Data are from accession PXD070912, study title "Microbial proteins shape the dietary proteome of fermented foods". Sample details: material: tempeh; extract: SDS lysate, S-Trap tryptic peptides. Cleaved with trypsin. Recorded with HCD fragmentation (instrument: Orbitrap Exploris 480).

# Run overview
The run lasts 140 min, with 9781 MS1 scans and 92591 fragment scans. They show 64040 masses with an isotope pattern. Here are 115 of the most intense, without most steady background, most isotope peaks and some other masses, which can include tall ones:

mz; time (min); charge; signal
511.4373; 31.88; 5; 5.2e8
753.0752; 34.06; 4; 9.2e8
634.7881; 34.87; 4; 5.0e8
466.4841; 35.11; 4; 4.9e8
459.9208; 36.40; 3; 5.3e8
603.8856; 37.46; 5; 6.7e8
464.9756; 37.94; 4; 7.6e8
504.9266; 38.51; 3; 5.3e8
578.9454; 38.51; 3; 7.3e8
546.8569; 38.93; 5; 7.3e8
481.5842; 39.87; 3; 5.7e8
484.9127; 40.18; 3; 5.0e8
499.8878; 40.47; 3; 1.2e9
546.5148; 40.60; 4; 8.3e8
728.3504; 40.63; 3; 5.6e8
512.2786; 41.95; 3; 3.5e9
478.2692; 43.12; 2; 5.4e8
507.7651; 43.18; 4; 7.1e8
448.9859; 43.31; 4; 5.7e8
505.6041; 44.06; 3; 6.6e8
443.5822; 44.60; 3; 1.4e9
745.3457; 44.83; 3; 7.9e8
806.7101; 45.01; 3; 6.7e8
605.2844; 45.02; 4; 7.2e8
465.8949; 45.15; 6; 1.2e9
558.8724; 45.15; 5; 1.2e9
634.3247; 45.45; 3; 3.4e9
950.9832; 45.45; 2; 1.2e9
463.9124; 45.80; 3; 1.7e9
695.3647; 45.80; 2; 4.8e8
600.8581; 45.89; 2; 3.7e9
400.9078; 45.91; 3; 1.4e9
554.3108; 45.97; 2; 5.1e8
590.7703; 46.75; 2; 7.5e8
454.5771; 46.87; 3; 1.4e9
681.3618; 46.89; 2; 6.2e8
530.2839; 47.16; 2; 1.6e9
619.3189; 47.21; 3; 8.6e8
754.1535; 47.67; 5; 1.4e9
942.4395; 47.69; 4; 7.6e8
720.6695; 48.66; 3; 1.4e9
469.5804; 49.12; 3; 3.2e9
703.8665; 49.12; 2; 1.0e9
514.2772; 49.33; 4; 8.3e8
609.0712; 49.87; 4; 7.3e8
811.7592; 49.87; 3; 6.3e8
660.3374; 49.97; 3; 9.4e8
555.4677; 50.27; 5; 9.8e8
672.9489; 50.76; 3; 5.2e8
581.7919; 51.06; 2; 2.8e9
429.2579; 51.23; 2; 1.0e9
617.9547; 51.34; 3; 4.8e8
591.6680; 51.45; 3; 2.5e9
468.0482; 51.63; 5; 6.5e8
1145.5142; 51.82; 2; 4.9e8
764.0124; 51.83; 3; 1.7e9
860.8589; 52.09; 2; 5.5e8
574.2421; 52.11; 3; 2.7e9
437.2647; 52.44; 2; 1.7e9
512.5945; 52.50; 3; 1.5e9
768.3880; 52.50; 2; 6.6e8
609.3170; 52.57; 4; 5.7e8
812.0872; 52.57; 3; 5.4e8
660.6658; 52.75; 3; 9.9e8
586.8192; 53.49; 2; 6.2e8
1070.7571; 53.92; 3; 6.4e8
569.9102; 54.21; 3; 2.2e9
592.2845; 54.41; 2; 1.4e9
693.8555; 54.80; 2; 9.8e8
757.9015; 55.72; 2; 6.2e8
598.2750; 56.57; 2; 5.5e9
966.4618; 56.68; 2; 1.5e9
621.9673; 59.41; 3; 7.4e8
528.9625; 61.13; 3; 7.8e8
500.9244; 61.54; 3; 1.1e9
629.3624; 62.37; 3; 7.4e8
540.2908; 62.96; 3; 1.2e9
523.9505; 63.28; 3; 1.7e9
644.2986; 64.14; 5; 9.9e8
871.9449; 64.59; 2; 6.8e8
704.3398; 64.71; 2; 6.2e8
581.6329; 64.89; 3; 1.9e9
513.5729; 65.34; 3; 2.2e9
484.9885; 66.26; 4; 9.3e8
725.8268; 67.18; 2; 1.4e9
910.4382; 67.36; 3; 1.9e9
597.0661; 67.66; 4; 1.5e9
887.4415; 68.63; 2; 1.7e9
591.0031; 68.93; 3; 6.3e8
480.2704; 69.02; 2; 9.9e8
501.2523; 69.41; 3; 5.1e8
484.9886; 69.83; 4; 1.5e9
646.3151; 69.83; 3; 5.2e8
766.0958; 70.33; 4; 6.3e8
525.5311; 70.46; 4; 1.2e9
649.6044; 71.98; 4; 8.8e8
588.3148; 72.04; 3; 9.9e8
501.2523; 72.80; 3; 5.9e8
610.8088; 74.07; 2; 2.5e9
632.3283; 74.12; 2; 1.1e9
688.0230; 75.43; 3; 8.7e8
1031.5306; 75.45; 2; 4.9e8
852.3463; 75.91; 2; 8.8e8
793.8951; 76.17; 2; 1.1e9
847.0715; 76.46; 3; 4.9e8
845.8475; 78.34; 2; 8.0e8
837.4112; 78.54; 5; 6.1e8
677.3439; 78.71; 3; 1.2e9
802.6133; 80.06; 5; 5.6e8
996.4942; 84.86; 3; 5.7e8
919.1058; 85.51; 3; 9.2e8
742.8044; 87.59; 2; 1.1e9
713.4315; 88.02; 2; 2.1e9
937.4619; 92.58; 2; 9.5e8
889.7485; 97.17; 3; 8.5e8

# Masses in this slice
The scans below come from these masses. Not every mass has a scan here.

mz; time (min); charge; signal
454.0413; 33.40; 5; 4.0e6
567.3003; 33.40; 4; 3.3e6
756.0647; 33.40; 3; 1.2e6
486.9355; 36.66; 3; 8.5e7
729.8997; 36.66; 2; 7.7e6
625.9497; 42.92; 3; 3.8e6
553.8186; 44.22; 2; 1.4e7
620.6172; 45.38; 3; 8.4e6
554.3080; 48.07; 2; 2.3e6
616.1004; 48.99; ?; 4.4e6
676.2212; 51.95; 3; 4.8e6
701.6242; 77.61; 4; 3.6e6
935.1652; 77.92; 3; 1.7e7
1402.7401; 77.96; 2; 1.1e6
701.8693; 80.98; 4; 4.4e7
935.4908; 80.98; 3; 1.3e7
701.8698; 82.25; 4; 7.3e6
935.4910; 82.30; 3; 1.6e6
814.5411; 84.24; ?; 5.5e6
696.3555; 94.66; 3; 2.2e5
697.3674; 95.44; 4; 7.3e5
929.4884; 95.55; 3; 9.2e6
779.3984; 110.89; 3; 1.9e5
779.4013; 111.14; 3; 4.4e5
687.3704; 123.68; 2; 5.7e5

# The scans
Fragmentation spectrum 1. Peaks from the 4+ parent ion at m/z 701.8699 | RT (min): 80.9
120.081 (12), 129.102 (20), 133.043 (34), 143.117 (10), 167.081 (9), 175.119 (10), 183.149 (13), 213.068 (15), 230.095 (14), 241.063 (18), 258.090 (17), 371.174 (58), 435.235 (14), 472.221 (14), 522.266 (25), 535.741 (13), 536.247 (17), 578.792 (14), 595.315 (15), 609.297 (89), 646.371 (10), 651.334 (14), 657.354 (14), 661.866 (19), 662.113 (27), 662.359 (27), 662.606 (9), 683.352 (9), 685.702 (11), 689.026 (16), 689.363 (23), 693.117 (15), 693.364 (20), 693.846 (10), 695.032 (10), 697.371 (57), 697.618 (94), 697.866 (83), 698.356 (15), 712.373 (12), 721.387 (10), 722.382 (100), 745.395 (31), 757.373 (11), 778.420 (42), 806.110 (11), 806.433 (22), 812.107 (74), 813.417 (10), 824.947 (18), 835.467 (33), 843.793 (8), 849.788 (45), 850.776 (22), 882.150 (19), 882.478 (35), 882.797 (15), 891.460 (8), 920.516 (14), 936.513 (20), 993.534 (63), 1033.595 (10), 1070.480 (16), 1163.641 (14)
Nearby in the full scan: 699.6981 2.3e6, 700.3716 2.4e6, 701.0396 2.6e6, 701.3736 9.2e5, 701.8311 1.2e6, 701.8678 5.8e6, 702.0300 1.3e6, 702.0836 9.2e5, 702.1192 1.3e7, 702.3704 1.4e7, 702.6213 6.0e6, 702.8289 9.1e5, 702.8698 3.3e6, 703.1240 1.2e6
Explained peaks: a1 at 133.043 | y1 at 175.119 | a2 at 230.095 | b2 at 258.090 | b3 at 371.174 | y3 at 435.235 | b4 at 472.221 | y4 at 522.266 | b10^2+ at 578.792 | y5 at 609.297 | y12^2+ at 646.371 | y24^4+ at 661.866 | y24^4+ iso1 at 662.113 | y24^4+ iso2 at 662.359 | y24^4+ iso3 at 662.606 | b19^3+ at 695.032 | parent-H2O^4+ at 697.371 | parent-NH3^4+ at 697.618 | parent-NH3^4+ iso1 at 697.866 | y19^3+ at 712.373 | y6 at 722.382 | y20^3+ at 745.395 | b13^2+ at 757.373 | y21^3+ at 778.420 | y22^3+ at 812.107 | y15^2+ at 824.947 | y7 at 835.467 | y23^3+ at 849.788 | y24^3+ at 882.150 | y24^3+ iso1 at 882.478 | y8 at 936.513 | y9 at 993.534 | y11 at 1163.641
First choice: C(cam)PLTVVQSRN(deam)ELDKGIGTIISSPYR [toss-up, 60%]; or C(cam)PLTVVQSR(cit)NELDKGIGTIISSPYR [long shot, 30%]; or C(cam)PLTVVQ(deam)SRNELDKGIGTIISSPYR [long shot, 10%]
The doubt is over which residue is modified.

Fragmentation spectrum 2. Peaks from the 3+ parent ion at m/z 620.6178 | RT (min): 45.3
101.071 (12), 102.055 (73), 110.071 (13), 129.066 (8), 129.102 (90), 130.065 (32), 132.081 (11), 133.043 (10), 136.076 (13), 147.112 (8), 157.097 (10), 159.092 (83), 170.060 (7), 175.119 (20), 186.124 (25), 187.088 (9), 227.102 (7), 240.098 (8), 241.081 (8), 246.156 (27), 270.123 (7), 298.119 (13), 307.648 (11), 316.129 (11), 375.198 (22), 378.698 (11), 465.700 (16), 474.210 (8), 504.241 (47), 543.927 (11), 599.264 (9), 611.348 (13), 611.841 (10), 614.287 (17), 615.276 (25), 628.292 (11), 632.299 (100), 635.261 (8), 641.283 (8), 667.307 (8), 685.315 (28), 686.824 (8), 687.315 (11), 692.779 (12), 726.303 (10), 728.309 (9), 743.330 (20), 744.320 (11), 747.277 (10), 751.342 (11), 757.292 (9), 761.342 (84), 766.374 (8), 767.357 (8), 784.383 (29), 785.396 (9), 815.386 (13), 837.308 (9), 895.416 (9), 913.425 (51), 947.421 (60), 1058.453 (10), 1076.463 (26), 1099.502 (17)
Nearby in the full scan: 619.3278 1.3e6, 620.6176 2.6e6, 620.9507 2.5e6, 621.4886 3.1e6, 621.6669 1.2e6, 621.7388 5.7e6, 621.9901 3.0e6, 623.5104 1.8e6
Explained peaks: imm(Q) at 101.071 | imm(E) at 102.055 | internal-GV-CO at 129.102 | internal-GV at 157.097 | imm(W) at 159.092 | y1 at 175.119 | b2 at 186.124 | internal-PE at 227.102 | y2 at 246.156 | internal-EW-H2O at 298.119 | y5-H2O^2+ at 307.648 | internal-EW at 316.129 | y3 at 375.198 | y7-NH3^2+ at 465.700 | y7^2+ at 474.210 | y4 at 504.241 | y5-H2O at 614.287 | y5-NH3 at 615.276 | b6 at 628.292 | y5 at 632.299 | b7-H2O at 667.307 | b7 at 685.315 | b13^2+ at 743.330 | y6-NH3 at 744.320 | y6 at 761.342 | b8-H2O at 766.374 | b8-NH3 at 767.357 | b8 at 784.383 | b9-H2O at 895.416 | b9 at 913.425 | y7 at 947.421 | y8-H2O at 1058.453 | y8 at 1076.463 | b10 at 1099.502
First choice: GKSPEEGVEWEQEEAR [near certain, 99%]

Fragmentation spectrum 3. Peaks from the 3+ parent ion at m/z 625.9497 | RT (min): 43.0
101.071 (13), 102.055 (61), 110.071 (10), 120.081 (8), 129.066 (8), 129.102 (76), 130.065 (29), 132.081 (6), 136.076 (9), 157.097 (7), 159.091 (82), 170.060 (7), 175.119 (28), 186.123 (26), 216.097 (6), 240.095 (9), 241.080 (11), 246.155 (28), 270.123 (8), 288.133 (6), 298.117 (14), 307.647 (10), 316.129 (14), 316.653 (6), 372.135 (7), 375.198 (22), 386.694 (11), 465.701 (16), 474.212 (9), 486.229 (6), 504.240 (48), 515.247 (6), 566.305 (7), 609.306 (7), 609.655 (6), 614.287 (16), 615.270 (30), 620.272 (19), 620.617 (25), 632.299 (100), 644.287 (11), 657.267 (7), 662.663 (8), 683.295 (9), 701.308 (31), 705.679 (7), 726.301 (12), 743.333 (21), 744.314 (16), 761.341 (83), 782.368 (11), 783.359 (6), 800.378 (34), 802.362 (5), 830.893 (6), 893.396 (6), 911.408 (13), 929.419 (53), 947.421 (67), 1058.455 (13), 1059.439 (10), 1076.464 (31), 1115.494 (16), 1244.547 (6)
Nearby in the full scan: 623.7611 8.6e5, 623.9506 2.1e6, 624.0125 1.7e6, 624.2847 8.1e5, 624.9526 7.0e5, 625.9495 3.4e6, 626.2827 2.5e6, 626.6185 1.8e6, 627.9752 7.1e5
Against scan 2, the neutral mass is about 16.00 Da heavier. The peaks in common include that scan's y2, y3, y4, y5, y6, y7, y7^2+ and y8. Moved by the same mass: scan 2's b6 to 644.287, b7 to 701.308, b8 to 800.378, b9 to 929.419, b10 to 1115.494.
Explained peaks: imm(Q) at 101.071 | imm(E) at 102.055 | internal-GV-CO at 129.102 | internal-GV at 157.097 | imm(W) at 159.091 | y1 at 175.119 | b2 at 186.123 | y2 at 246.155 | internal-EW-CO at 288.133 | internal-EW-H2O at 298.117 | y5-H2O^2+ at 307.647 | internal-EW at 316.129 | y5^2+ at 316.653 | y3 at 375.198 | y7-NH3^2+ at 465.701 | y7^2+ at 474.212 | y4-H2O at 486.229 | y4 at 504.240 | b5 at 515.247 | y5-H2O at 614.287 | y5-NH3 at 615.270 | parent-NH3^3+ at 620.272 | y5 at 632.299 | b6 at 644.287 | internal-P(ox)EEGVE at 657.267 | b7-H2O at 683.295 | b7 at 701.308 | y6-H2O at 743.333 | y6-NH3 at 744.314 | y6 at 761.341 | b8-H2O at 782.368 | b8 at 800.378 | b9-H2O at 911.408 | b9 at 929.419 | y7 at 947.421 | y8-H2O at 1058.455 | y8-NH3 at 1059.439 | y8 at 1076.464 | b10 at 1115.494 | b11 at 1244.547
First choice: GKSP(ox)EEGVEWEQEEAR [likely, 70%]

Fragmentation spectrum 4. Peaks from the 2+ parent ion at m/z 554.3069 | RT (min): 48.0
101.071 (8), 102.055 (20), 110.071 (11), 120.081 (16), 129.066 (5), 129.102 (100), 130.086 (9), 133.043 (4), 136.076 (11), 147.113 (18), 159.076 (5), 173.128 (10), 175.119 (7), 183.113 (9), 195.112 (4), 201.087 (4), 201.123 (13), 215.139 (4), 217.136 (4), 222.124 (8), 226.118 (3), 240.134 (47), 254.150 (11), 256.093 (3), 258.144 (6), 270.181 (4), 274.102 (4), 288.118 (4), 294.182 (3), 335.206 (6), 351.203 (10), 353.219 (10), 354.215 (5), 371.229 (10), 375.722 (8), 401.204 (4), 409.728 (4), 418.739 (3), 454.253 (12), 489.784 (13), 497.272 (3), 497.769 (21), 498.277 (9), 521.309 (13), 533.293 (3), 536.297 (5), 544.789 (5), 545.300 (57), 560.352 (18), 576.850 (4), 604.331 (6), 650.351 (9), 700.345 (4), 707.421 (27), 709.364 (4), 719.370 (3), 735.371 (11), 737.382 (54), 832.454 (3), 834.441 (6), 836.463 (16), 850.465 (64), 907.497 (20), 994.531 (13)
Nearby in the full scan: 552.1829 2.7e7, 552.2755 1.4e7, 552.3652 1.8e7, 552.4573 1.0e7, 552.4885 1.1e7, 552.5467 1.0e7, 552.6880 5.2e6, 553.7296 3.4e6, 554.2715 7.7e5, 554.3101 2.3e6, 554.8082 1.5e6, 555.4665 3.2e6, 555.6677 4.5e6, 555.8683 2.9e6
Explained peaks: a1 at 102.055 | imm(F) at 120.081 | y1-H2O at 129.102 | y1-NH3 at 130.086 | y1 at 147.113 | internal-LS-CO at 173.128 | internal-LS-H2O at 183.113 | internal-LS at 201.123 | b2-H2O at 240.134 | internal-SEG-H2O at 256.093 | b2 at 258.144 | internal-SEG at 274.102 | y2 at 294.182 | y3 at 351.203 | b3-H2O at 353.219 | b3 at 371.229 | y9^2+ at 489.784 | y5 at 521.309 | parent-H2O^2+ at 545.300 | y6 at 650.351 | y7-H2O at 719.370 | y7 at 737.382 | y8-H2O at 832.454 | y8 at 850.465
First choice: EKLSEGLGFK [very likely, 90%]

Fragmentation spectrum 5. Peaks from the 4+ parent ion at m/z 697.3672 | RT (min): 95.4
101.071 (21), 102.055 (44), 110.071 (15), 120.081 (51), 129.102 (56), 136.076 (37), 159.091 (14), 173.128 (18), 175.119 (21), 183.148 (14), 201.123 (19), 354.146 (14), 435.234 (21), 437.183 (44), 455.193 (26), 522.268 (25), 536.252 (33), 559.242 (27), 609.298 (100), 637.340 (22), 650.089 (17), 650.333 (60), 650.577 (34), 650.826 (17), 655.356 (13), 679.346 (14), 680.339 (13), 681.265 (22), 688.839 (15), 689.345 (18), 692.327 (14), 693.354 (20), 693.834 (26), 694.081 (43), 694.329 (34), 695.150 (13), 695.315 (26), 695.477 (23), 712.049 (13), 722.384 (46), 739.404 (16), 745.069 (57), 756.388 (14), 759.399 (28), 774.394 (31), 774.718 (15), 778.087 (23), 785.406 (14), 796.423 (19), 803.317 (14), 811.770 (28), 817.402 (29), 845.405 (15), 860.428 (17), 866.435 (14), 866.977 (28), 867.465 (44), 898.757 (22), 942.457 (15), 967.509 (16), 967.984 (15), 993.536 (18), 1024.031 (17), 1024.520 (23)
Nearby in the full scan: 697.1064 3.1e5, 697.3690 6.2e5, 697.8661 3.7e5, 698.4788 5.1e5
Explained peaks: imm(Q) at 101.071 | imm(E) at 102.055 | imm(Y) at 136.076 | y1 at 175.119 | b3 at 354.146 | y3 at 435.234 | b4-H2O at 437.183 | b4 at 455.193 | y4 at 522.268 | b5-H2O at 536.252 | y5 at 609.298 | y19^3+ at 712.049 | y6 at 722.384 | y20^3+ at 745.069 | y21^3+ at 778.087 | y22^3+ at 811.770 | b18-NH3^2+ at 967.984 | y9 at 993.536 | b19-H2O^2+ at 1024.031 | b9 at 1024.520
First choice: C(pyrocam)PLTVVQSRNELDKGIGTIISSPYR [toss-up, 40%]

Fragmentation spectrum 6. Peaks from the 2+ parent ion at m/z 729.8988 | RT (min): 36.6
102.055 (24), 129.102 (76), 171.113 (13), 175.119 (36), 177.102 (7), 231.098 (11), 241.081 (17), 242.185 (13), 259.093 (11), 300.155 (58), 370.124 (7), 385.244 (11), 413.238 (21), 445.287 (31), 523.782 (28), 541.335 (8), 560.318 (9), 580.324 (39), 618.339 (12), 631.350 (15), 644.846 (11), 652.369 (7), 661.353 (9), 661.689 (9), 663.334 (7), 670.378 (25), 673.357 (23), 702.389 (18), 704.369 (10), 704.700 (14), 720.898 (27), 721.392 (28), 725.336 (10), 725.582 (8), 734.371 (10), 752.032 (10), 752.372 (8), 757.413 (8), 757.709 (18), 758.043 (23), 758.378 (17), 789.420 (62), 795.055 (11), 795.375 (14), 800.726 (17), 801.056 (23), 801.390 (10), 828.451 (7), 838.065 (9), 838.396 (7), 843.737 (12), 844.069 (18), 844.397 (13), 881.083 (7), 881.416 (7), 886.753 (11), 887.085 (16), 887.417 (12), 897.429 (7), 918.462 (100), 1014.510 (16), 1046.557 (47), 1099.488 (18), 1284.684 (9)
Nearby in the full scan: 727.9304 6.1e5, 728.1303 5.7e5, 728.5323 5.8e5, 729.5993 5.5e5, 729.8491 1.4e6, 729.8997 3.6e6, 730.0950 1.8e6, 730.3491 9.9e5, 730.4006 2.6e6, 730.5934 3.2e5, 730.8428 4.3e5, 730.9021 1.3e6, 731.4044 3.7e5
Explained peaks: imm(E) at 102.055 | b2 at 171.113 | y1 at 175.119 | internal-LK at 242.185 | b3 at 300.155 | a4 at 385.244 | b4 at 413.238 | y4 at 445.287 | y10^2+ at 523.782 | b5 at 541.335 | y5 at 560.318 | y11^2+ at 580.324 | y6 at 631.350 | y12^2+ at 644.846 | b6-H2O at 652.369 | b6 at 670.378 | y13^2+ at 673.357 | y7 at 702.389 | parent-H2O^2+ at 720.898 | parent-NH3^2+ at 721.392 | b7 at 757.413 | y8 at 789.420 | b8 at 828.451 | y9 at 918.462 | b10 at 1014.510 | y10 at 1046.557 | b13 at 1284.684
First choice: LGELKESAADAAKR [near certain, 99%]

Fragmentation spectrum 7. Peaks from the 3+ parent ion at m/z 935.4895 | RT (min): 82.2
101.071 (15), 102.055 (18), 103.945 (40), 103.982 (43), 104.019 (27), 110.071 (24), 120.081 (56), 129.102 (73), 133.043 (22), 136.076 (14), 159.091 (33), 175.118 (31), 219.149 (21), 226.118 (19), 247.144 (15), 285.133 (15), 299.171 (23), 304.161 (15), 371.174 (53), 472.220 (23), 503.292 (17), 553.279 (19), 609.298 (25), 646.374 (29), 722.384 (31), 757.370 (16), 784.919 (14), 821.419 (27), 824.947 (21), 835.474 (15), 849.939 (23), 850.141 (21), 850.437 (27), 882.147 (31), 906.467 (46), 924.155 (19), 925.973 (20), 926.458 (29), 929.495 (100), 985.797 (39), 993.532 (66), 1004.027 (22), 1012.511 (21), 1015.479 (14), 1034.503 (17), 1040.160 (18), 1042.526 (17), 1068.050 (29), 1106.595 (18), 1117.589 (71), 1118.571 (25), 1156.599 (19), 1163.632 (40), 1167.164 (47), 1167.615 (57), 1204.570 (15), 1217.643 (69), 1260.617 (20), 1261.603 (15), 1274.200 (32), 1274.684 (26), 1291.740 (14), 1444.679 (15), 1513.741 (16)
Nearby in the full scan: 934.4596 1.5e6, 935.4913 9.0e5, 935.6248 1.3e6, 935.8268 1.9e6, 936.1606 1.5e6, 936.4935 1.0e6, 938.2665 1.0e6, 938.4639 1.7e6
Explained peaks: imm(Q) at 101.071 | imm(E) at 102.055 | a1 at 133.043 | imm(Y) at 136.076 | y1 at 175.118 | b3 at 371.174 | b4 at 472.220 | b5-H2O at 553.279 | y5 at 609.298 | y12^2+ at 646.374 | y6 at 722.384 | b13^2+ at 757.370 | b14^2+ at 821.419 | y15^2+ at 824.947 | y7 at 835.474 | b15^2+ at 849.939 | b15^2+ iso1 at 850.437 | y24^3+ at 882.147 | b16^2+ at 906.467 | b17-H2O^2+ at 925.973 | b17-NH3^2+ at 926.458 | parent-H2O^3+ at 929.495 | y9 at 993.532 | y18^2+ at 1004.027 | y19^2+ at 1068.050 | y20^2+ at 1117.589 | b10 at 1156.599 | y11 at 1163.632 | y22^2+ at 1217.643 | y23^2+ at 1274.200 | y12 at 1291.740 | b13 at 1513.741
First choice: C(cam)PLTVVQSRN(deam)ELDKGIGTIISSPYR [very likely, 95%]

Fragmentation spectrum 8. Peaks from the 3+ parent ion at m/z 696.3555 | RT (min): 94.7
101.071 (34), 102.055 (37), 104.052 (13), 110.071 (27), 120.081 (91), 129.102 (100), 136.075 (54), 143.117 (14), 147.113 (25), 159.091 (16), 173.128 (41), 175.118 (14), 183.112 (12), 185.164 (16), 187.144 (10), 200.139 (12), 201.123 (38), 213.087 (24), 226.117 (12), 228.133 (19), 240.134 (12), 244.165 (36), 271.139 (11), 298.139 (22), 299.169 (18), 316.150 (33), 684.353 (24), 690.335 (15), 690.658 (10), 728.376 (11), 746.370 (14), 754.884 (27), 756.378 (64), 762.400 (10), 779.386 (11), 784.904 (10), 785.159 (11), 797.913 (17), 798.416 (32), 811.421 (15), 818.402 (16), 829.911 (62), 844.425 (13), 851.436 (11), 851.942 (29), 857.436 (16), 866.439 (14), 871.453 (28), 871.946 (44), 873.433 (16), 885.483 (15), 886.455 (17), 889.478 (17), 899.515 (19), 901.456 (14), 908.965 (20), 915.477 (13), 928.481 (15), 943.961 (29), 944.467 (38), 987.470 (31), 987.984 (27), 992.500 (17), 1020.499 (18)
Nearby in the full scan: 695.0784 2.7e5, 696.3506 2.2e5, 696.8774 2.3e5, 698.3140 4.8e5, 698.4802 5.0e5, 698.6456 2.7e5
Explained peaks: imm(Q) at 101.071 | imm(E) at 102.055 | imm(F) at 120.081 | y1-H2O at 129.102 | y1 at 147.113 | a2 at 173.128 | b2-H2O at 183.112 | b2 at 201.123 | y2 at 244.165 | b3-H2O at 298.139 | b3 at 316.150 | y11^2+ at 684.353 | y13^2+ at 756.378 | b14-NH3^2+ at 784.904 | y14^2+ at 829.911 | y7 at 873.433 | y15^2+ at 886.455 | y16^2+ at 943.961 | y16^2+ iso1 at 944.467 | y17^2+ at 987.470 | y8 at 1020.499
First choice: LSDLFGSFSIFSQREEPK [near certain, 99%]

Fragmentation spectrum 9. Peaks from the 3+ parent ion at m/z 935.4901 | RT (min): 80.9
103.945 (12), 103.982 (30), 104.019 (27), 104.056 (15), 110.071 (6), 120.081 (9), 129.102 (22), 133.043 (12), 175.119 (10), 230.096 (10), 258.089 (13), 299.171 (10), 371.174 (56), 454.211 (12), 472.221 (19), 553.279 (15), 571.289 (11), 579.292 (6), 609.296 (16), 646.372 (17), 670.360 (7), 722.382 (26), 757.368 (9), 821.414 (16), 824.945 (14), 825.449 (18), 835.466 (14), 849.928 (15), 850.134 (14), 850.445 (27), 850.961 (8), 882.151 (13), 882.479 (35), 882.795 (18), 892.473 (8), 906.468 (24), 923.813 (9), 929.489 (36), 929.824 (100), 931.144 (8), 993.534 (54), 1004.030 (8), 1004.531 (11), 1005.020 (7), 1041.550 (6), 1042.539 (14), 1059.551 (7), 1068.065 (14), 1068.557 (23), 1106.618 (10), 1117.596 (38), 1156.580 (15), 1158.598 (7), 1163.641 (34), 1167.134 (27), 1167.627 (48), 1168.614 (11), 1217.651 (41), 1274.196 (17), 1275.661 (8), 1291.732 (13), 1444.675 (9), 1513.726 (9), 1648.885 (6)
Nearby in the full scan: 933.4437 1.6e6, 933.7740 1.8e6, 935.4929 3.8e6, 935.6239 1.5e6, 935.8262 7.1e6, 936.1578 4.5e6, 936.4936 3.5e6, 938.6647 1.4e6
The same precursor as scan 7. Shared peaks include that scan's y12^2+, y15^2+, y18^2+, y19^2+, y20^2+, y22^2+, y23^2+ and y24^3+.
Explained peaks: a1 at 133.043 | y1 at 175.119 | a2 at 230.096 | b2 at 258.089 | b3 at 371.174 | b4-H2O at 454.211 | b4 at 472.221 | b5-H2O at 553.279 | b5 at 571.289 | y5 at 609.296 | y12^2+ at 646.372 | b6 at 670.360 | y6 at 722.382 | b13^2+ at 757.368 | b14^2+ at 821.414 | y15^2+ at 824.945 | y15^2+ iso1 at 825.449 | y7 at 835.466 | b15^2+ at 849.928 | y24^3+ at 882.151 | y24^3+ iso1 at 882.479 | b16^2+ at 906.468 | parent-H2O^3+ at 929.489 | parent-NH3^3+ at 929.824 | y9 at 993.534 | y18^2+ at 1004.030 | y18^2+ iso1 at 1004.531 | b9 at 1041.550 | y19-NH3^2+ at 1059.551 | y19^2+ at 1068.065 | y10 at 1106.618 | y20^2+ at 1117.596 | b10 at 1156.580 | y11 at 1163.641 | y21^2+ at 1167.134 | y21^2+ iso1 at 1167.627 | y22^2+ at 1217.651 | y23^2+ at 1274.196 | y12 at 1291.732 | b13 at 1513.726 | y15 at 1648.885
First choice: C(cam)PLTVVQSRN(deam)ELDKGIGTIISSPYR [near certain, 98%]

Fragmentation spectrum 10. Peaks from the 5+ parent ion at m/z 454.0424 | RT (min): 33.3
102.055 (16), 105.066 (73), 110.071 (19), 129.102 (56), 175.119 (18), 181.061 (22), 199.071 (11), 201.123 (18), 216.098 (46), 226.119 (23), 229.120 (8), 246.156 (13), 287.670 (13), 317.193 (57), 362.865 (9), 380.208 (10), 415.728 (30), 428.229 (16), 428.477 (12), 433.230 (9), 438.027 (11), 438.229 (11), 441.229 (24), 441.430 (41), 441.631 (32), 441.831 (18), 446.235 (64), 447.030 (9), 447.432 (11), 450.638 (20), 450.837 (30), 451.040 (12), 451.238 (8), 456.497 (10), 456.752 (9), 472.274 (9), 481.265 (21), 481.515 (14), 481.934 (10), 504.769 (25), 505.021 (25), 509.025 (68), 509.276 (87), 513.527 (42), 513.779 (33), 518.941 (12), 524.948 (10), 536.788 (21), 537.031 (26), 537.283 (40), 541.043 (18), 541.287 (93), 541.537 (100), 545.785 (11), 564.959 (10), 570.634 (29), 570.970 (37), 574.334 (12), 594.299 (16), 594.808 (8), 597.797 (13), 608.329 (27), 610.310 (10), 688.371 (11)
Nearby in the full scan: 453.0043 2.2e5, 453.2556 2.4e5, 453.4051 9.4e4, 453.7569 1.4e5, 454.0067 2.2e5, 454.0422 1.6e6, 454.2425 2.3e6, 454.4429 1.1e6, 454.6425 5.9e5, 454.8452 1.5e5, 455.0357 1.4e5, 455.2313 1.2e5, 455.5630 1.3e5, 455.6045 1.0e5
Explained peaks: imm(E) at 102.055 | imm(H) at 110.071 | y1 at 175.119 | b2-NH3 at 199.071 | b2 at 216.098 | y2 at 246.156 | y5^2+ at 287.670 | y3 at 317.193 | y7^2+ at 380.208 | y8^2+ at 415.728 | y4-H2O at 428.229 | y4 at 446.235 | parent-NH3^5+ at 450.638 | parent-NH3^5+ iso1 at 450.837 | parent-NH3^5+ iso2 at 451.040 | parent-NH3^5+ iso3 at 451.238 | y9^2+ at 472.274 | y13^3+ at 481.934 | y14^3+ at 524.948 | y10^2+ at 536.788 | b15^3+ at 564.959 | y15^3+ at 570.634 | y15^3+ iso1 at 570.970 | y5 at 574.334 | y11^2+ at 594.299 | y16^3+ at 608.329 | y6 at 688.371
First choice: SQEVIHEKKDEIAANKEAAR [near certain, 99%]

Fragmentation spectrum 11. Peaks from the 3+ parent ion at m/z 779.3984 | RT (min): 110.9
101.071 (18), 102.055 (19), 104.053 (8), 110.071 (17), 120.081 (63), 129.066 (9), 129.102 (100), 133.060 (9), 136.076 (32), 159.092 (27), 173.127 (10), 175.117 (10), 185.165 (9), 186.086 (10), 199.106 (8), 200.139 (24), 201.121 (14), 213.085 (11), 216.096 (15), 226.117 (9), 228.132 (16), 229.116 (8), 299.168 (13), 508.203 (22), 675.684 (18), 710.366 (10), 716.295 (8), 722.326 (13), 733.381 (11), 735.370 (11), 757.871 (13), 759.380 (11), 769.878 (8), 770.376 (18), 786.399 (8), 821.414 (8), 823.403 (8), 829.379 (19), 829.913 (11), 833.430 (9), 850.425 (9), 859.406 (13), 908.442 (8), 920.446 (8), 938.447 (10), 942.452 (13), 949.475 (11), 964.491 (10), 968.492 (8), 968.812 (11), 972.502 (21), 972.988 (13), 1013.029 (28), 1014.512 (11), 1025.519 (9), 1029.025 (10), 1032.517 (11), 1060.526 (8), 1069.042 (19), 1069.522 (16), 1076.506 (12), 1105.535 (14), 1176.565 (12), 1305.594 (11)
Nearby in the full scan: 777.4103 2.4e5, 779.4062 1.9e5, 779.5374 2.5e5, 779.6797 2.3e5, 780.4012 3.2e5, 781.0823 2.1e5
Explained peaks: imm(E) at 102.055 | imm(H) at 110.071 | imm(F) at 120.081 | y1 at 133.060 | imm(Y) at 136.076 | b2 at 200.139 | y4 at 508.203 | y6 at 716.295 | b7 at 733.381 | y7 at 829.379 | y8 at 942.452 | y18^2+ at 1025.519 | y19-NH3^2+ at 1060.526 | y19^2+ at 1069.042 | y9 at 1105.535 | y10 at 1176.565 | y11 at 1305.594
First choice: AKSDALFKAVEAYLLAHPDYN [near certain, 99%]

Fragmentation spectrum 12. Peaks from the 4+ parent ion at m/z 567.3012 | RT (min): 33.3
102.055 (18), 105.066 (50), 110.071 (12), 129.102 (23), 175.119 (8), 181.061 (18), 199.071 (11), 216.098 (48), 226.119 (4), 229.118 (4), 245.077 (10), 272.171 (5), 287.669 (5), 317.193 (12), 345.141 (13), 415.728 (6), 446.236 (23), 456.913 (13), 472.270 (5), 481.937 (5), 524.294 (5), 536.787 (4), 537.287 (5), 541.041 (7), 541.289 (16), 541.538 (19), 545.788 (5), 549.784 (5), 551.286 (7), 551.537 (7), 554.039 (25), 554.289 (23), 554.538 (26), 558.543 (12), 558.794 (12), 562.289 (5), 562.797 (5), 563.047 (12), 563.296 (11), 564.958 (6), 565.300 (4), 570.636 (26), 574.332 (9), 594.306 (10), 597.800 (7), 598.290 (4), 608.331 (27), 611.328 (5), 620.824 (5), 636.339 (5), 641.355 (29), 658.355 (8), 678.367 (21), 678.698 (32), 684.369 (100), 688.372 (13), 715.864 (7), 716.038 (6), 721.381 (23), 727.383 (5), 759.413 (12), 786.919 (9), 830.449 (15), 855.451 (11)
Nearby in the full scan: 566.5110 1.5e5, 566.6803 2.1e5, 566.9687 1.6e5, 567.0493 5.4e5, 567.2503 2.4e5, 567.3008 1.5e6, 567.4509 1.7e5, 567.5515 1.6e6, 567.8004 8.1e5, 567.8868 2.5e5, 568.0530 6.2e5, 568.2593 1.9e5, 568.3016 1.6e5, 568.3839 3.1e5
The same neutral mass as scan 10, at another charge and at about the same time. Recurring here: that scan's y6, y8^2+, y9^2+, y10^2+, y11^2+, y13^3+, y15^3+ and y16^3+.
Explained peaks: imm(E) at 102.055 | imm(H) at 110.071 | y1 at 175.119 | b2-NH3 at 199.071 | b2 at 216.098 | internal-EV at 229.118 | internal-DE at 245.077 | y5^2+ at 287.669 | y3 at 317.193 | b3 at 345.141 | y8^2+ at 415.728 | y4 at 446.236 | y9^2+ at 472.270 | y13^3+ at 481.937 | y10^2+ at 536.787 | y10^2+ iso1 at 537.287 | parent-H2O^4+ at 562.797 | parent-NH3^4+ at 563.047 | parent-NH3^4+ iso1 at 563.296 | b15^3+ at 564.958 | y15^3+ at 570.636 | y5 at 574.332 | y11^2+ at 594.306 | y16^3+ at 608.331 | y17^3+ at 641.355 | y12^2+ at 658.355 | y18^3+ at 684.369 | y6 at 688.372 | y7 at 759.413 | y14^2+ at 786.919 | y8 at 830.449 | y15^2+ at 855.451
First choice: SQEVIHEKKDEIAANKEAAR [near certain, 99%]

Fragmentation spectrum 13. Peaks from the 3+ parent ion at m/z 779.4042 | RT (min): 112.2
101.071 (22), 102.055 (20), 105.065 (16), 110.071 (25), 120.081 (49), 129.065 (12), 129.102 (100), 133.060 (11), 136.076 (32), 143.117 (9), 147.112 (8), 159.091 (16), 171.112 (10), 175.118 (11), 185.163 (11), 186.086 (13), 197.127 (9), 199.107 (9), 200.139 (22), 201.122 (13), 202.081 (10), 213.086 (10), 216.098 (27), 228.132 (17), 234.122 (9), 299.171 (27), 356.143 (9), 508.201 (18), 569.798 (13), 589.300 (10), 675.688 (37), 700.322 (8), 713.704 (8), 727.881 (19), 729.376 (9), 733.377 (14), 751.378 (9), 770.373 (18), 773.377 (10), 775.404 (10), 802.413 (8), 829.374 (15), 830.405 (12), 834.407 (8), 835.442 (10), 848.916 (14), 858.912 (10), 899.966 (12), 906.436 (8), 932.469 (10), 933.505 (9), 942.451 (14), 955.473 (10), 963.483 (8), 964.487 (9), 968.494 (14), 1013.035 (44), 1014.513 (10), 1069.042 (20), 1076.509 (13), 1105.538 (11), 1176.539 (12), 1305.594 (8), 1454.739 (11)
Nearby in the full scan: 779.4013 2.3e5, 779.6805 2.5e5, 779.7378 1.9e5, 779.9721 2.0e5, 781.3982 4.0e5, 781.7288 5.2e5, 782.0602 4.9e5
Same precursor as scan 11. Recurring here: scan 11's y1, y4, y7, y8, y9, y10, y11 and y19^2+.
Explained peaks: imm(E) at 102.055 | imm(H) at 110.071 | imm(F) at 120.081 | y1 at 133.060 | imm(Y) at 136.076 | b2 at 200.139 | y4 at 508.201 | b7 at 733.377 | y14^2+ at 802.413 | y7 at 829.374 | y16^2+ at 932.469 | y8 at 942.451 | y19^2+ at 1069.042 | y9 at 1105.538 | y10 at 1176.539 | y11 at 1305.594
First choice: AKSDALFKAVEAYLLAHPDYN [very likely, 90%]

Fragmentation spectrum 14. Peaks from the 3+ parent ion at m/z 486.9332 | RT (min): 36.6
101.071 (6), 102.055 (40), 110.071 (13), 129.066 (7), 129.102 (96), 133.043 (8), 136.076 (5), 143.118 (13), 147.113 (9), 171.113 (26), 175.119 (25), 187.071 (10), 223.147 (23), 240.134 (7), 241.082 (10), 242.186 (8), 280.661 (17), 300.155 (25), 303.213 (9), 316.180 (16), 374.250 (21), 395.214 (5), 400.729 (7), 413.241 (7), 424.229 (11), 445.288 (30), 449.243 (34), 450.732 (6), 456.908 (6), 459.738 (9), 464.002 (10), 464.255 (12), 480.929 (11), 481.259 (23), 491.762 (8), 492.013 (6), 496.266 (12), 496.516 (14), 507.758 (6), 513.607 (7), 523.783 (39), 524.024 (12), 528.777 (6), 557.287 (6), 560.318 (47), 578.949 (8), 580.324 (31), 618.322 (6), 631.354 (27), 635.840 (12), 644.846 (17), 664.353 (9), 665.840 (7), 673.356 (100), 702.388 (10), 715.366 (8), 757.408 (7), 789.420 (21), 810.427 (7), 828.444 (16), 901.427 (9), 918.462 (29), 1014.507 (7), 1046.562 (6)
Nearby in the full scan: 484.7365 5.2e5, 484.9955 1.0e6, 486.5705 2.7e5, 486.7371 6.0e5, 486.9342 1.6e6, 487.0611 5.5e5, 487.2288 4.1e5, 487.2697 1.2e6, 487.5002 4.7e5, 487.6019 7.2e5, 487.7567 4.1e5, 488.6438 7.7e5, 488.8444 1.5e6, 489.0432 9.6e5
The same neutral mass as scan 6, in a different charge state and at about the same time. Recurring here: scan 6's y7, y8, y9, y10, y10^2+, y11^2+, y12^2+ and y13^2+.
Explained peaks: imm(E) at 102.055 | a2 at 143.118 | b2 at 171.113 | y1 at 175.119 | internal-GE at 187.071 | y4^2+ at 223.147 | internal-LK at 242.186 | y5^2+ at 280.661 | b3 at 300.155 | y2 at 303.213 | y6^2+ at 316.180 | y3 at 374.250 | y8^2+ at 395.214 | b4 at 413.241 | y4 at 445.288 | y13^3+ at 449.243 | y9-H2O^2+ at 450.732 | y9^2+ at 459.738 | parent-H2O^3+ at 480.929 | parent-NH3^3+ at 481.259 | b10^2+ at 507.758 | y10^2+ at 523.783 | y5 at 560.318 | y11^2+ at 580.324 | y6 at 631.354 | y12-H2O^2+ at 635.840 | y12^2+ at 644.846 | y13-H2O^2+ at 664.353 | y13^2+ at 673.356 | y7 at 702.388 | b7 at 757.408 | y8 at 789.420 | b8-H2O at 810.427 | b8 at 828.444 | y9 at 918.462 | b10 at 1014.507 | y10 at 1046.562
First choice: LGELKESAADAAKR [near certain, 99%]

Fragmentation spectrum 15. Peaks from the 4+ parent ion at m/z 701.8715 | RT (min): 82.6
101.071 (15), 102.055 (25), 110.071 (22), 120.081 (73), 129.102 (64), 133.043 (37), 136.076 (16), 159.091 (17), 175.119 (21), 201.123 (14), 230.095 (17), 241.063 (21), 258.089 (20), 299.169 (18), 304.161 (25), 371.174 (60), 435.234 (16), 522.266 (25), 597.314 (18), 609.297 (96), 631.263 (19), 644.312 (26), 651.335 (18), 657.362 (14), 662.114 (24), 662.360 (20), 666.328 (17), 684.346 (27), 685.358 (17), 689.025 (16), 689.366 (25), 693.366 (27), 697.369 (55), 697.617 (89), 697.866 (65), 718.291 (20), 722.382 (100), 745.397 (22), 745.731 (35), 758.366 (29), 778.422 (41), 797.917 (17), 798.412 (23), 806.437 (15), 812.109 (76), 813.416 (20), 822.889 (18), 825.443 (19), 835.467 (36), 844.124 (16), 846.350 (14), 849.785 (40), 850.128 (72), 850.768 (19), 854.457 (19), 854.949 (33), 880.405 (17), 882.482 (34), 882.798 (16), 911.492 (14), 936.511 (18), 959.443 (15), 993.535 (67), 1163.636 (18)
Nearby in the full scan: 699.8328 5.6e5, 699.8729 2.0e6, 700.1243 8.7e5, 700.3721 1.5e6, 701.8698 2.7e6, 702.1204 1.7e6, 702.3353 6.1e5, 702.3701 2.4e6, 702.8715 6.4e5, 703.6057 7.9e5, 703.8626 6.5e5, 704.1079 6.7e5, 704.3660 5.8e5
Same neutral mass as scan 9, at another charge, but 2 min later. Recurring here: that scan's b2, b3, y1, y5, y6, y7, y9 and y11.
Explained peaks: imm(Q) at 101.071 | imm(E) at 102.055 | a1 at 133.043 | imm(Y) at 136.076 | y1 at 175.119 | internal-TV at 201.123 | a2 at 230.095 | b2 at 258.089 | b3 at 371.174 | y3 at 435.234 | y4 at 522.266 | y5 at 609.297 | parent-H2O^4+ at 697.369 | parent-NH3^4+ at 697.617 | parent-NH3^4+ iso1 at 697.866 | y6 at 722.382 | y20^3+ at 745.397 | y20^3+ iso1 at 745.731 | y21^3+ at 778.422 | b7 at 798.412 | y22^3+ at 812.109 | y7 at 835.467 | y23^3+ at 849.785 | y8 at 936.511 | y9 at 993.535 | y11 at 1163.636
First choice: C(cam)PLTVVQSRN(deam)ELDKGIGTIISSPYR [toss-up, 55%]; or C(cam)PLTVVQSR(cit)NELDKGIGTIISSPYR [long shot, 15%]; or C(cam)PLTVVQ(deam)SRNELDKGIGTIISSPYR [long shot, 10%]; or C(cam)PLTVVQSRNELDKGIGTIISSPYR selected as M+1 [long shot, 5%]

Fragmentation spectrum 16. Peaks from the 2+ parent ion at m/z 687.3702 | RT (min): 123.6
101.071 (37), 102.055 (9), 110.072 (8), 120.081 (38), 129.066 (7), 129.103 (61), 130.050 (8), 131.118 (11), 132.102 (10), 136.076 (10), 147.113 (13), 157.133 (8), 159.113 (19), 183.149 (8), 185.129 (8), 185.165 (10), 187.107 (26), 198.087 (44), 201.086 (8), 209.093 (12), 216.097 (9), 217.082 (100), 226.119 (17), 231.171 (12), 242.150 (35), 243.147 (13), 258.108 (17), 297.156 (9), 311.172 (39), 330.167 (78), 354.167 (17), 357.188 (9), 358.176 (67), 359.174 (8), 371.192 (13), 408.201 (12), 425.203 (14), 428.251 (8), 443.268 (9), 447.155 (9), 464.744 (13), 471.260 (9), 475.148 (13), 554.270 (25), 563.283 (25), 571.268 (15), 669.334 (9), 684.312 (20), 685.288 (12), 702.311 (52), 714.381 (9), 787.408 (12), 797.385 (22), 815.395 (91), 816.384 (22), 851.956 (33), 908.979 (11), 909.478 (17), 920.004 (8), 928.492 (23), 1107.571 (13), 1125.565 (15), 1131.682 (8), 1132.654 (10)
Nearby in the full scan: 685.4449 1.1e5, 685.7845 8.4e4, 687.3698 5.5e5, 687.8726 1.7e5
Explained peaks: a1 at 101.071 | imm(E) at 102.055 | y1 at 132.102 | y2 at 231.171 | b2 at 258.108 | b3-NH3 at 354.167 | b3 at 371.192 | b4-NH3 at 425.203 | y4-H2O at 428.251 | b5 at 571.268 | b6-NH3 at 685.288 | b6 at 702.311 | b7-H2O at 797.385 | b7 at 815.395 | b8 at 928.492 | b10-H2O at 1125.565
First choice: QELAEMILQSVL [near certain, 99%]

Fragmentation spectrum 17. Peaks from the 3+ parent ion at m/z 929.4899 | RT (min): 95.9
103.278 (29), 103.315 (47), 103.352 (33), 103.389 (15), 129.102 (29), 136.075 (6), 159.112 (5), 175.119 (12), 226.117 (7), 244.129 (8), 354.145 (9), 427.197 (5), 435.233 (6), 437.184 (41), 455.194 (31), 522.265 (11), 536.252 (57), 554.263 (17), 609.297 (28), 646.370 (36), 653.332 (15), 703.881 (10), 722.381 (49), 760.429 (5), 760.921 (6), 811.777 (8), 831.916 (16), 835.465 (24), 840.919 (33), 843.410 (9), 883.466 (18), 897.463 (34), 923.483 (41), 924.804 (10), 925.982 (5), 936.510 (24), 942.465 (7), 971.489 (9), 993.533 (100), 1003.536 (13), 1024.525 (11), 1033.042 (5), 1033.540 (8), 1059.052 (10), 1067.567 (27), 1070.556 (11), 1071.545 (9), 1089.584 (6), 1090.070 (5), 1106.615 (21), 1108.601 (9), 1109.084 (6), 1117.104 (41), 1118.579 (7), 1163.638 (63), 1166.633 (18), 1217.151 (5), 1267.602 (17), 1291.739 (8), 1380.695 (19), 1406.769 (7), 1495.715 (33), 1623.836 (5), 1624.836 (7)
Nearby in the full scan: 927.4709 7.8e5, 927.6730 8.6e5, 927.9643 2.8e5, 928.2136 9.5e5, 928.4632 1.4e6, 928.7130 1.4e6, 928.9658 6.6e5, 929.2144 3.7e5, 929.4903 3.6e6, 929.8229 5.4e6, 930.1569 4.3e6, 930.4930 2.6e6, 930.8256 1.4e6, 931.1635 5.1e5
Relative to scan 7, the neutral mass is about 18.00 Da lighter. Shared peaks include that scan's y1, y5, y6, y7, y9, y11, y12 and y12^2+. Moved by the same mass, divided by the ion's charge: scan 7's b13 to 1495.715, b16^2+ to 897.463.
Explained peaks: imm(Y) at 136.075 | y1 at 175.119 | internal-DK at 244.129 | b3 at 354.145 | a4 at 427.197 | y3 at 435.233 | b4-H2O at 437.184 | b4 at 455.194 | y4 at 522.265 | b5-H2O at 536.252 | b5 at 554.263 | y5 at 609.297 | y12^2+ at 646.370 | b6 at 653.332 | y13^2+ at 703.881 | y6 at 722.381 | y14^2+ at 760.429 | y22^3+ at 811.777 | b15-H2O^2+ at 831.916 | y7 at 835.465 | b15^2+ at 840.919 | b16^2+ at 897.463 | parent-H2O^3+ at 923.483 | b17^2+ at 925.982 | y8 at 936.510 | y9 at 993.533 | y18^2+ at 1003.536 | b9 at 1024.525 | b19^2+ at 1033.042 | b19^2+ iso1 at 1033.540 | y19-NH3^2+ at 1059.052 | y19^2+ at 1067.567 | b20^2+ at 1089.584 | y10 at 1106.615 | y20^2+ at 1117.104 | y11 at 1163.638 | y21^2+ at 1166.633 | y22^2+ at 1217.151 | b11 at 1267.602 | y12 at 1291.739 | b12 at 1380.695 | y13 at 1406.769 | b13 at 1495.715 | b14 at 1623.836 | b14 iso1 at 1624.836
First choice: C(pyrocam)PLTVVQSRNELDKGIGTIISSPYR [likely, 70%]

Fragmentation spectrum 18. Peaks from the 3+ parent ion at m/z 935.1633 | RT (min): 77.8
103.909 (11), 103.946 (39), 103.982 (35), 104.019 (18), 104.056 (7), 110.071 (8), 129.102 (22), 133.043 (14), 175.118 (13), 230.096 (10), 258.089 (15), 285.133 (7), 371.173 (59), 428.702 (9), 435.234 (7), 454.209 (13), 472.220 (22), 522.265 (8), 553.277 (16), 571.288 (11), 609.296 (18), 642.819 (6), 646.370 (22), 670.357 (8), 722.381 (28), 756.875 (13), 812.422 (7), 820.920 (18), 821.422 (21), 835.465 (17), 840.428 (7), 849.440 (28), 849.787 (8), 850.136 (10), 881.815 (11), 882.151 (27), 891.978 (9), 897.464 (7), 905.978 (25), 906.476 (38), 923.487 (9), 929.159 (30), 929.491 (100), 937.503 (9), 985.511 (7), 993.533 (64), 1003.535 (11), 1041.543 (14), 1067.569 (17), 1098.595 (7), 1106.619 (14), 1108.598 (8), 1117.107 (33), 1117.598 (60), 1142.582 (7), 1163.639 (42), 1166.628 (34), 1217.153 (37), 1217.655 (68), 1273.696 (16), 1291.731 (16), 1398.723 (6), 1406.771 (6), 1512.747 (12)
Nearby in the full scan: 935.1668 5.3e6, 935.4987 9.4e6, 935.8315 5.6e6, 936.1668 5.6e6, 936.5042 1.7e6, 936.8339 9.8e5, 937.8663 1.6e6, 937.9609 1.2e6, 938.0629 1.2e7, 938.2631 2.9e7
Compared with scan 7, the neutral mass is about 0.98 Da lighter. Shared peaks include that scan's y1, y5, y6, y7, y9, y11, y12 and y12^2+. Moved by the same mass, divided by the ion's charge: that scan's b13 to 1512.747, b13^2+ to 756.875, b14^2+ to 820.920, b15^2+ to 849.440, b16^2+ to 905.978.
Explained peaks: a1 at 133.043 | y1 at 175.118 | a2 at 230.096 | b2 at 258.089 | b3 at 371.173 | y3 at 435.234 | b4-H2O at 454.209 | b4 at 472.220 | y4 at 522.265 | b5-H2O at 553.277 | b5 at 571.288 | y5 at 609.296 | b11^2+ at 642.819 | y12^2+ at 646.370 | b6 at 670.357 | y6 at 722.381 | b13^2+ at 756.875 | b14^2+ at 820.920 | b14^2+ iso1 at 821.422 | y7 at 835.465 | b15-H2O^2+ at 840.428 | b15^2+ at 849.440 | y24^3+ at 881.815 | y24^3+ iso1 at 882.151 | b16-NH3^2+ at 897.464 | b16^2+ at 905.978 | b16^2+ iso1 at 906.476 | parent-H2O^3+ at 929.159 | parent-NH3^3+ at 929.491 | y9 at 993.533 | y18^2+ at 1003.535 | b9 at 1041.543 | y19^2+ at 1067.569 | y10 at 1106.619 | y20^2+ at 1117.107 | y11 at 1163.639 | y21^2+ at 1166.628 | y22^2+ at 1217.153 | y22^2+ iso1 at 1217.655 | y23^2+ at 1273.696 | y12 at 1291.731 | y13 at 1406.771 | b13 at 1512.747
First choice: C(cam)PLTVVQSRNELDKGIGTIISSPYR [near certain, 99%]

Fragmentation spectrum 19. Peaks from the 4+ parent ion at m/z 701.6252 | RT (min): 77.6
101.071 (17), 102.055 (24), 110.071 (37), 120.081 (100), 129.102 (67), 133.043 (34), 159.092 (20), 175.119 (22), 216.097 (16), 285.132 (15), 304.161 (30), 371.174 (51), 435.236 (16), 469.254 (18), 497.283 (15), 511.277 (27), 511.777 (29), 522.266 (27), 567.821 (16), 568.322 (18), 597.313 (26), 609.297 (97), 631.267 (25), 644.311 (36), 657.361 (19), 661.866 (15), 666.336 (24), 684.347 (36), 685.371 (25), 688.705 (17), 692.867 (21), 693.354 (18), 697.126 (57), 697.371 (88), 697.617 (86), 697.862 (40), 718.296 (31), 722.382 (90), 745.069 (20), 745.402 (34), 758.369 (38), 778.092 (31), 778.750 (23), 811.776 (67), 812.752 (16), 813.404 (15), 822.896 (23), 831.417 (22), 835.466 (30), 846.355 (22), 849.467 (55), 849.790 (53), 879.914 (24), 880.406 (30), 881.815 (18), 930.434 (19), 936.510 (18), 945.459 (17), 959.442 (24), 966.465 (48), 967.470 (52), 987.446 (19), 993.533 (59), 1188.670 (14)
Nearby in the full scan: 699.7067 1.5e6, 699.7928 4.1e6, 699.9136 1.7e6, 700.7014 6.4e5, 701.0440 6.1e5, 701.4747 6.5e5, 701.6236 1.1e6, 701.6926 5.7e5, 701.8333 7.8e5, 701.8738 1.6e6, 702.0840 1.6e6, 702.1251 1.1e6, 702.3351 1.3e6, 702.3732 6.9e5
Same neutral mass as scan 18, at another charge and at about the same time. The peaks in common include that scan's y1, y3, y4, y5, y6, y7, y9 and y24^3+.
Explained peaks: imm(Q) at 101.071 | imm(E) at 102.055 | a1 at 133.043 | y1 at 175.119 | b3 at 371.174 | y3 at 435.236 | y4 at 522.266 | y5 at 609.297 | parent-H2O^4+ at 697.126 | parent-NH3^4+ at 697.371 | parent-NH3^4+ iso1 at 697.617 | y6 at 722.382 | y20^3+ at 745.069 | y20^3+ iso1 at 745.402 | y21^3+ at 778.092 | y22^3+ at 811.776 | y7 at 835.466 | y23^3+ at 849.467 | y24^3+ at 881.815 | y8 at 936.510 | y9 at 993.533
First choice: C(cam)PLTVVQSRNELDKGIGTIISSPYR [near certain, 99%]
Further peaks fit a co-eluting peptide: HFLAQSFNTNEDIAEKLQSPDDER, charge 4, m/z 701.83; its peaks: b2 at 285.132 | y2 at 304.161 | b4 at 469.254 | b5 at 597.313 | y5 at 631.267 | b6 at 684.347 | y6 at 718.296 | b7 at 831.417 | y7 at 846.355 | b8 at 945.459 | y8 at 959.442

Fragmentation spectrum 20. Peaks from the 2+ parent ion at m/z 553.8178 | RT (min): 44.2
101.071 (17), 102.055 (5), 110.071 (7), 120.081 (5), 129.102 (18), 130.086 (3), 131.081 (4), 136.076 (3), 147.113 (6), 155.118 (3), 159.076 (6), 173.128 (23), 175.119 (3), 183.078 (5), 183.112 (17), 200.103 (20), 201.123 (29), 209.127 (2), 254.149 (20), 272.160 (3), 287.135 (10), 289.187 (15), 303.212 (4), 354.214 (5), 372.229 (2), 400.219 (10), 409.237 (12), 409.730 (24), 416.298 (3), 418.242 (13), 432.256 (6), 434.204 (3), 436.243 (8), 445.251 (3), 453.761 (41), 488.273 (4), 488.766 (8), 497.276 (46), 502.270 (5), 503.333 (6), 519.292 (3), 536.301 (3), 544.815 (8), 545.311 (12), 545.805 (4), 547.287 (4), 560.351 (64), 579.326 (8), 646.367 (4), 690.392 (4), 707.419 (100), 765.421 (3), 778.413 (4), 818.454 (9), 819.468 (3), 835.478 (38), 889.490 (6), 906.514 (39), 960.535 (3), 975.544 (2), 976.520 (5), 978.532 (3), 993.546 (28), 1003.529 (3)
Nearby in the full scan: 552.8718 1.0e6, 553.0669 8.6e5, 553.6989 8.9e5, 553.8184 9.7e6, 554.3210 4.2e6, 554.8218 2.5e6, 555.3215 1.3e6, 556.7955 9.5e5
Explained peaks: imm(Q) at 101.071 | imm(F) at 120.081 | y1-H2O at 129.102 | y1-NH3 at 130.086 | internal-SA-CO at 131.081 | y1 at 147.113 | internal-SA at 159.076 | a2 at 173.128 | b2-H2O at 183.112 | internal-AQ at 200.103 | b2 at 201.123 | b3-H2O at 254.149 | b3 at 272.160 | internal-SAQ at 287.135 | y2 at 303.212 | y6^2+ at 354.214 | b4 at 400.219 | y7-H2O^2+ at 409.237 | y7-NH3^2+ at 409.730 | y3 at 416.298 | y7^2+ at 418.242 | internal-SAQF at 434.204 | y8-NH3^2+ at 445.251 | y8^2+ at 453.761 | y9-H2O^2+ at 488.273 | y9-NH3^2+ at 488.766 | y9^2+ at 497.276 | y4 at 503.333 | a5 at 519.292 | parent-H2O^2+ at 544.815 | parent-NH3^2+ at 545.311 | b5 at 547.287 | y5 at 560.351 | y6-NH3 at 690.392 | y6 at 707.419 | y7-NH3 at 818.454 | y7 at 835.478 | y8-NH3 at 889.490 | y8 at 906.514 | y9-H2O at 975.544 | y9-NH3 at 976.520 | y9 at 993.546
First choice: LSAQFGSLRK [near certain, 99%]

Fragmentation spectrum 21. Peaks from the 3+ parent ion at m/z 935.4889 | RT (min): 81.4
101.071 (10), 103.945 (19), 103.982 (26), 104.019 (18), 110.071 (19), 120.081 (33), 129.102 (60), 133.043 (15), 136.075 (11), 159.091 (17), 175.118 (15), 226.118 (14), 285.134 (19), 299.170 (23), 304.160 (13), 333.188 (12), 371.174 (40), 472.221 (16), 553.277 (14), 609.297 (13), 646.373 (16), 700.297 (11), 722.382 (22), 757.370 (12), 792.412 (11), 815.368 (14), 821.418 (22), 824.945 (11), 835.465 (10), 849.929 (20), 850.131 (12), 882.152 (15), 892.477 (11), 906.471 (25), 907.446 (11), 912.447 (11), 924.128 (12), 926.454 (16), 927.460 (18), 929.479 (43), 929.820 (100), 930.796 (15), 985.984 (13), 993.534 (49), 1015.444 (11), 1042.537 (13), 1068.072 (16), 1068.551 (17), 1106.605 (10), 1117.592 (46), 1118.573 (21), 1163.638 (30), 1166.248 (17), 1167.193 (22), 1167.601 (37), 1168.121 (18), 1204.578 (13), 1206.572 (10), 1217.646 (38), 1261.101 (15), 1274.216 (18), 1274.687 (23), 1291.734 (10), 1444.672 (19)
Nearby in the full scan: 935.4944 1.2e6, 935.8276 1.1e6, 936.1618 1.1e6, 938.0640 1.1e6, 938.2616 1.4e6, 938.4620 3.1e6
Same precursor as scan 7. Recurring here: that scan's y9, y11, y12, y12^2+, y15^2+, y20^2+, y22^2+ and y24^3+.
Explained peaks: imm(Q) at 101.071 | a1 at 133.043 | imm(Y) at 136.075 | y1 at 175.118 | b3 at 371.174 | b4 at 472.221 | b5-H2O at 553.277 | y5 at 609.297 | y12^2+ at 646.373 | y6 at 722.382 | b13^2+ at 757.370 | b14^2+ at 821.418 | y15^2+ at 824.945 | y7 at 835.465 | b15^2+ at 849.929 | y24^3+ at 882.152 | b16^2+ at 906.471 | b17-NH3^2+ at 926.454 | parent-H2O^3+ at 929.479 | parent-NH3^3+ at 929.820 | y9 at 993.534 | y10 at 1106.605 | y20^2+ at 1117.592 | y11 at 1163.638 | y22^2+ at 1217.646 | y12 at 1291.734
First choice: C(cam)PLTVVQSRN(deam)ELDKGIGTIISSPYR [likely, 70%]; or C(cam)PLTVVQ(deam)SRNELDKGIGTIISSPYR [long shot, 20%]
The doubt is over which residue is modified.

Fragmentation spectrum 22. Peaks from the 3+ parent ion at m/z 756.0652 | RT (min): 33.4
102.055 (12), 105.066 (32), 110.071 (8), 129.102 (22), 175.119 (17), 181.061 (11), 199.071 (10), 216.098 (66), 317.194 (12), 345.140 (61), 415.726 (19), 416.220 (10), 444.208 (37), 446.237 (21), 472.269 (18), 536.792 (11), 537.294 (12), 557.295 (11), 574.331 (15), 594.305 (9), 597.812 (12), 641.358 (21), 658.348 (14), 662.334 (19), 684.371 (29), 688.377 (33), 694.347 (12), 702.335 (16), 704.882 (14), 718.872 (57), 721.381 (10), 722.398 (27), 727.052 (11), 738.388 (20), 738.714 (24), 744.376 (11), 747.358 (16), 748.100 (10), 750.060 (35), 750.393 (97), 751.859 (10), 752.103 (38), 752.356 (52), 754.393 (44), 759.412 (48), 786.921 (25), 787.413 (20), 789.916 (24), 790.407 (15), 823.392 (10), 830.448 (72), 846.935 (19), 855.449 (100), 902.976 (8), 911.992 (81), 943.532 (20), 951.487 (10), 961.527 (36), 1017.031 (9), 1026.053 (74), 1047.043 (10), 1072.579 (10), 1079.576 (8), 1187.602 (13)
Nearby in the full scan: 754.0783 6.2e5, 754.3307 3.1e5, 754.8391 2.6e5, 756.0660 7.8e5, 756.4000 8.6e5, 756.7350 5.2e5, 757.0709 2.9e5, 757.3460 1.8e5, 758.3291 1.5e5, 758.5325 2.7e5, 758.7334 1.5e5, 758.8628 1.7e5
The same neutral mass as scan 10, in a different charge state and at about the same time. The peaks in common include scan 10's y3, y4, y5, y6, y8^2+, y9^2+, y10^2+ and y11^2+.
Explained peaks: imm(E) at 102.055 | imm(H) at 110.071 | y1 at 175.119 | b2-NH3 at 199.071 | b2 at 216.098 | y3 at 317.194 | b3 at 345.140 | y8^2+ at 415.726 | b4 at 444.208 | y4 at 446.237 | y9^2+ at 472.269 | y10^2+ at 536.792 | y10^2+ iso1 at 537.294 | b5 at 557.295 | y5 at 574.331 | y11^2+ at 594.305 | b10^2+ at 597.812 | y17^3+ at 641.358 | y12^2+ at 658.348 | b11^2+ at 662.334 | y18^3+ at 684.371 | y6 at 688.377 | b6 at 694.347 | b12^2+ at 718.872 | y13^2+ at 722.398 | y19^3+ at 727.052 | parent-H2O^3+ at 750.060 | parent-NH3^3+ at 750.393 | b13^2+ at 754.393 | y7 at 759.412 | y14^2+ at 786.921 | b14^2+ at 789.916 | b7 at 823.392 | y8 at 830.448 | b15^2+ at 846.935 | y15^2+ at 855.449 | y16^2+ at 911.992 | y9 at 943.532 | b8 at 951.487 | y17^2+ at 961.527 | y18^2+ at 1026.053 | y10 at 1072.579 | b9 at 1079.576 | y11 at 1187.602
First choice: SQEVIHEKKDEIAANKEAAR [near certain, 99%]

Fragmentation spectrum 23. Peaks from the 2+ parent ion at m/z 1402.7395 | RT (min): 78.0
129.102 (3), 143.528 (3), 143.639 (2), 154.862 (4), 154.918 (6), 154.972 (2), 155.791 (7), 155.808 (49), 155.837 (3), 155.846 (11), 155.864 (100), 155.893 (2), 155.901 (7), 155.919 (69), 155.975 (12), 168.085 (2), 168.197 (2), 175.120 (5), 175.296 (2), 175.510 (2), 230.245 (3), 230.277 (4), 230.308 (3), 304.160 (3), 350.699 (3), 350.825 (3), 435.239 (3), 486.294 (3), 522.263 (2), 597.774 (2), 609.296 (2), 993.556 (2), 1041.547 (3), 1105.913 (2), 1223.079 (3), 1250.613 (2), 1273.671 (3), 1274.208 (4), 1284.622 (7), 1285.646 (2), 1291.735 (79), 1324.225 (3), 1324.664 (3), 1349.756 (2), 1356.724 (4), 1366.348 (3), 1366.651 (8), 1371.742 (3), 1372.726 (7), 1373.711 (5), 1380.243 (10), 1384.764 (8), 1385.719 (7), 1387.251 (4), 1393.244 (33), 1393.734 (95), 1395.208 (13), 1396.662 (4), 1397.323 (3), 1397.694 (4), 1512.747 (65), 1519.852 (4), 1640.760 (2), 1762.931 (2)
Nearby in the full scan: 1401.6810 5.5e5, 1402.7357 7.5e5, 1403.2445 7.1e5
Explained peaks: y1 at 175.120 | y3 at 435.239 | y4 at 522.263 | y5 at 609.296 | y9 at 993.556 | b9 at 1041.547 | b11 at 1284.622 | y12 at 1291.735 | parent-H2O^2+ at 1393.244 | parent-NH3^2+ at 1393.734 | b12 at 1397.694 | b13 at 1512.747 | y14 at 1519.852 | y16 at 1762.931
First choice: C(cam)PLTVVQSRNELDKGIGTIISSPYR selected as M+1 [very likely, 90%]

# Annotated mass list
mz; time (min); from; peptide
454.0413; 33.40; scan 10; SQEVIHEKKDEIAANKEAAR
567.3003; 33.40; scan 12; SQEVIHEKKDEIAANKEAAR
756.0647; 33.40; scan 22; SQEVIHEKKDEIAANKEAAR
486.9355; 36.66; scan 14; LGELKESAADAAKR
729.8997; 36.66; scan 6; LGELKESAADAAKR
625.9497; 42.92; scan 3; GKSP(ox)EEGVEWEQEEAR (uncertain)
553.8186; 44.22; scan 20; LSAQFGSLRK
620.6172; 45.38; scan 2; GKSPEEGVEWEQEEAR
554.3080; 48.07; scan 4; EKLSEGLGFK
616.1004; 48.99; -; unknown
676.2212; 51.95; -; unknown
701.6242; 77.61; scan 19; C(cam)PLTVVQSRNELDKGIGTIISSPYR
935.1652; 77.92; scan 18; C(cam)PLTVVQSRNELDKGIGTIISSPYR
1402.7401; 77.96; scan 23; C(cam)PLTVVQSRNELDKGIGTIISSPYR selected as M+1
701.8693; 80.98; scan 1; C(cam)PLTVVQSRN(deam)ELDKGIGTIISSPYR (site uncertain)
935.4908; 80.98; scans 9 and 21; C(cam)PLTVVQSRN(deam)ELDKGIGTIISSPYR
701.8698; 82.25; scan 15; C(cam)PLTVVQSRN(deam)ELDKGIGTIISSPYR (modification uncertain)
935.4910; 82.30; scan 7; C(cam)PLTVVQSRN(deam)ELDKGIGTIISSPYR
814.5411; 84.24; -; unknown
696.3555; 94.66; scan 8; LSDLFGSFSIFSQREEPK
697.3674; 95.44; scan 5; C(pyrocam)PLTVVQSRNELDKGIGTIISSPYR (only a guess)
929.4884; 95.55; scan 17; C(pyrocam)PLTVVQSRNELDKGIGTIISSPYR (uncertain)
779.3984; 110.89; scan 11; AKSDALFKAVEAYLLAHPDYN
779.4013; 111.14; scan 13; AKSDALFKAVEAYLLAHPDYN
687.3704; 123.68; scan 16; QELAEMILQSVL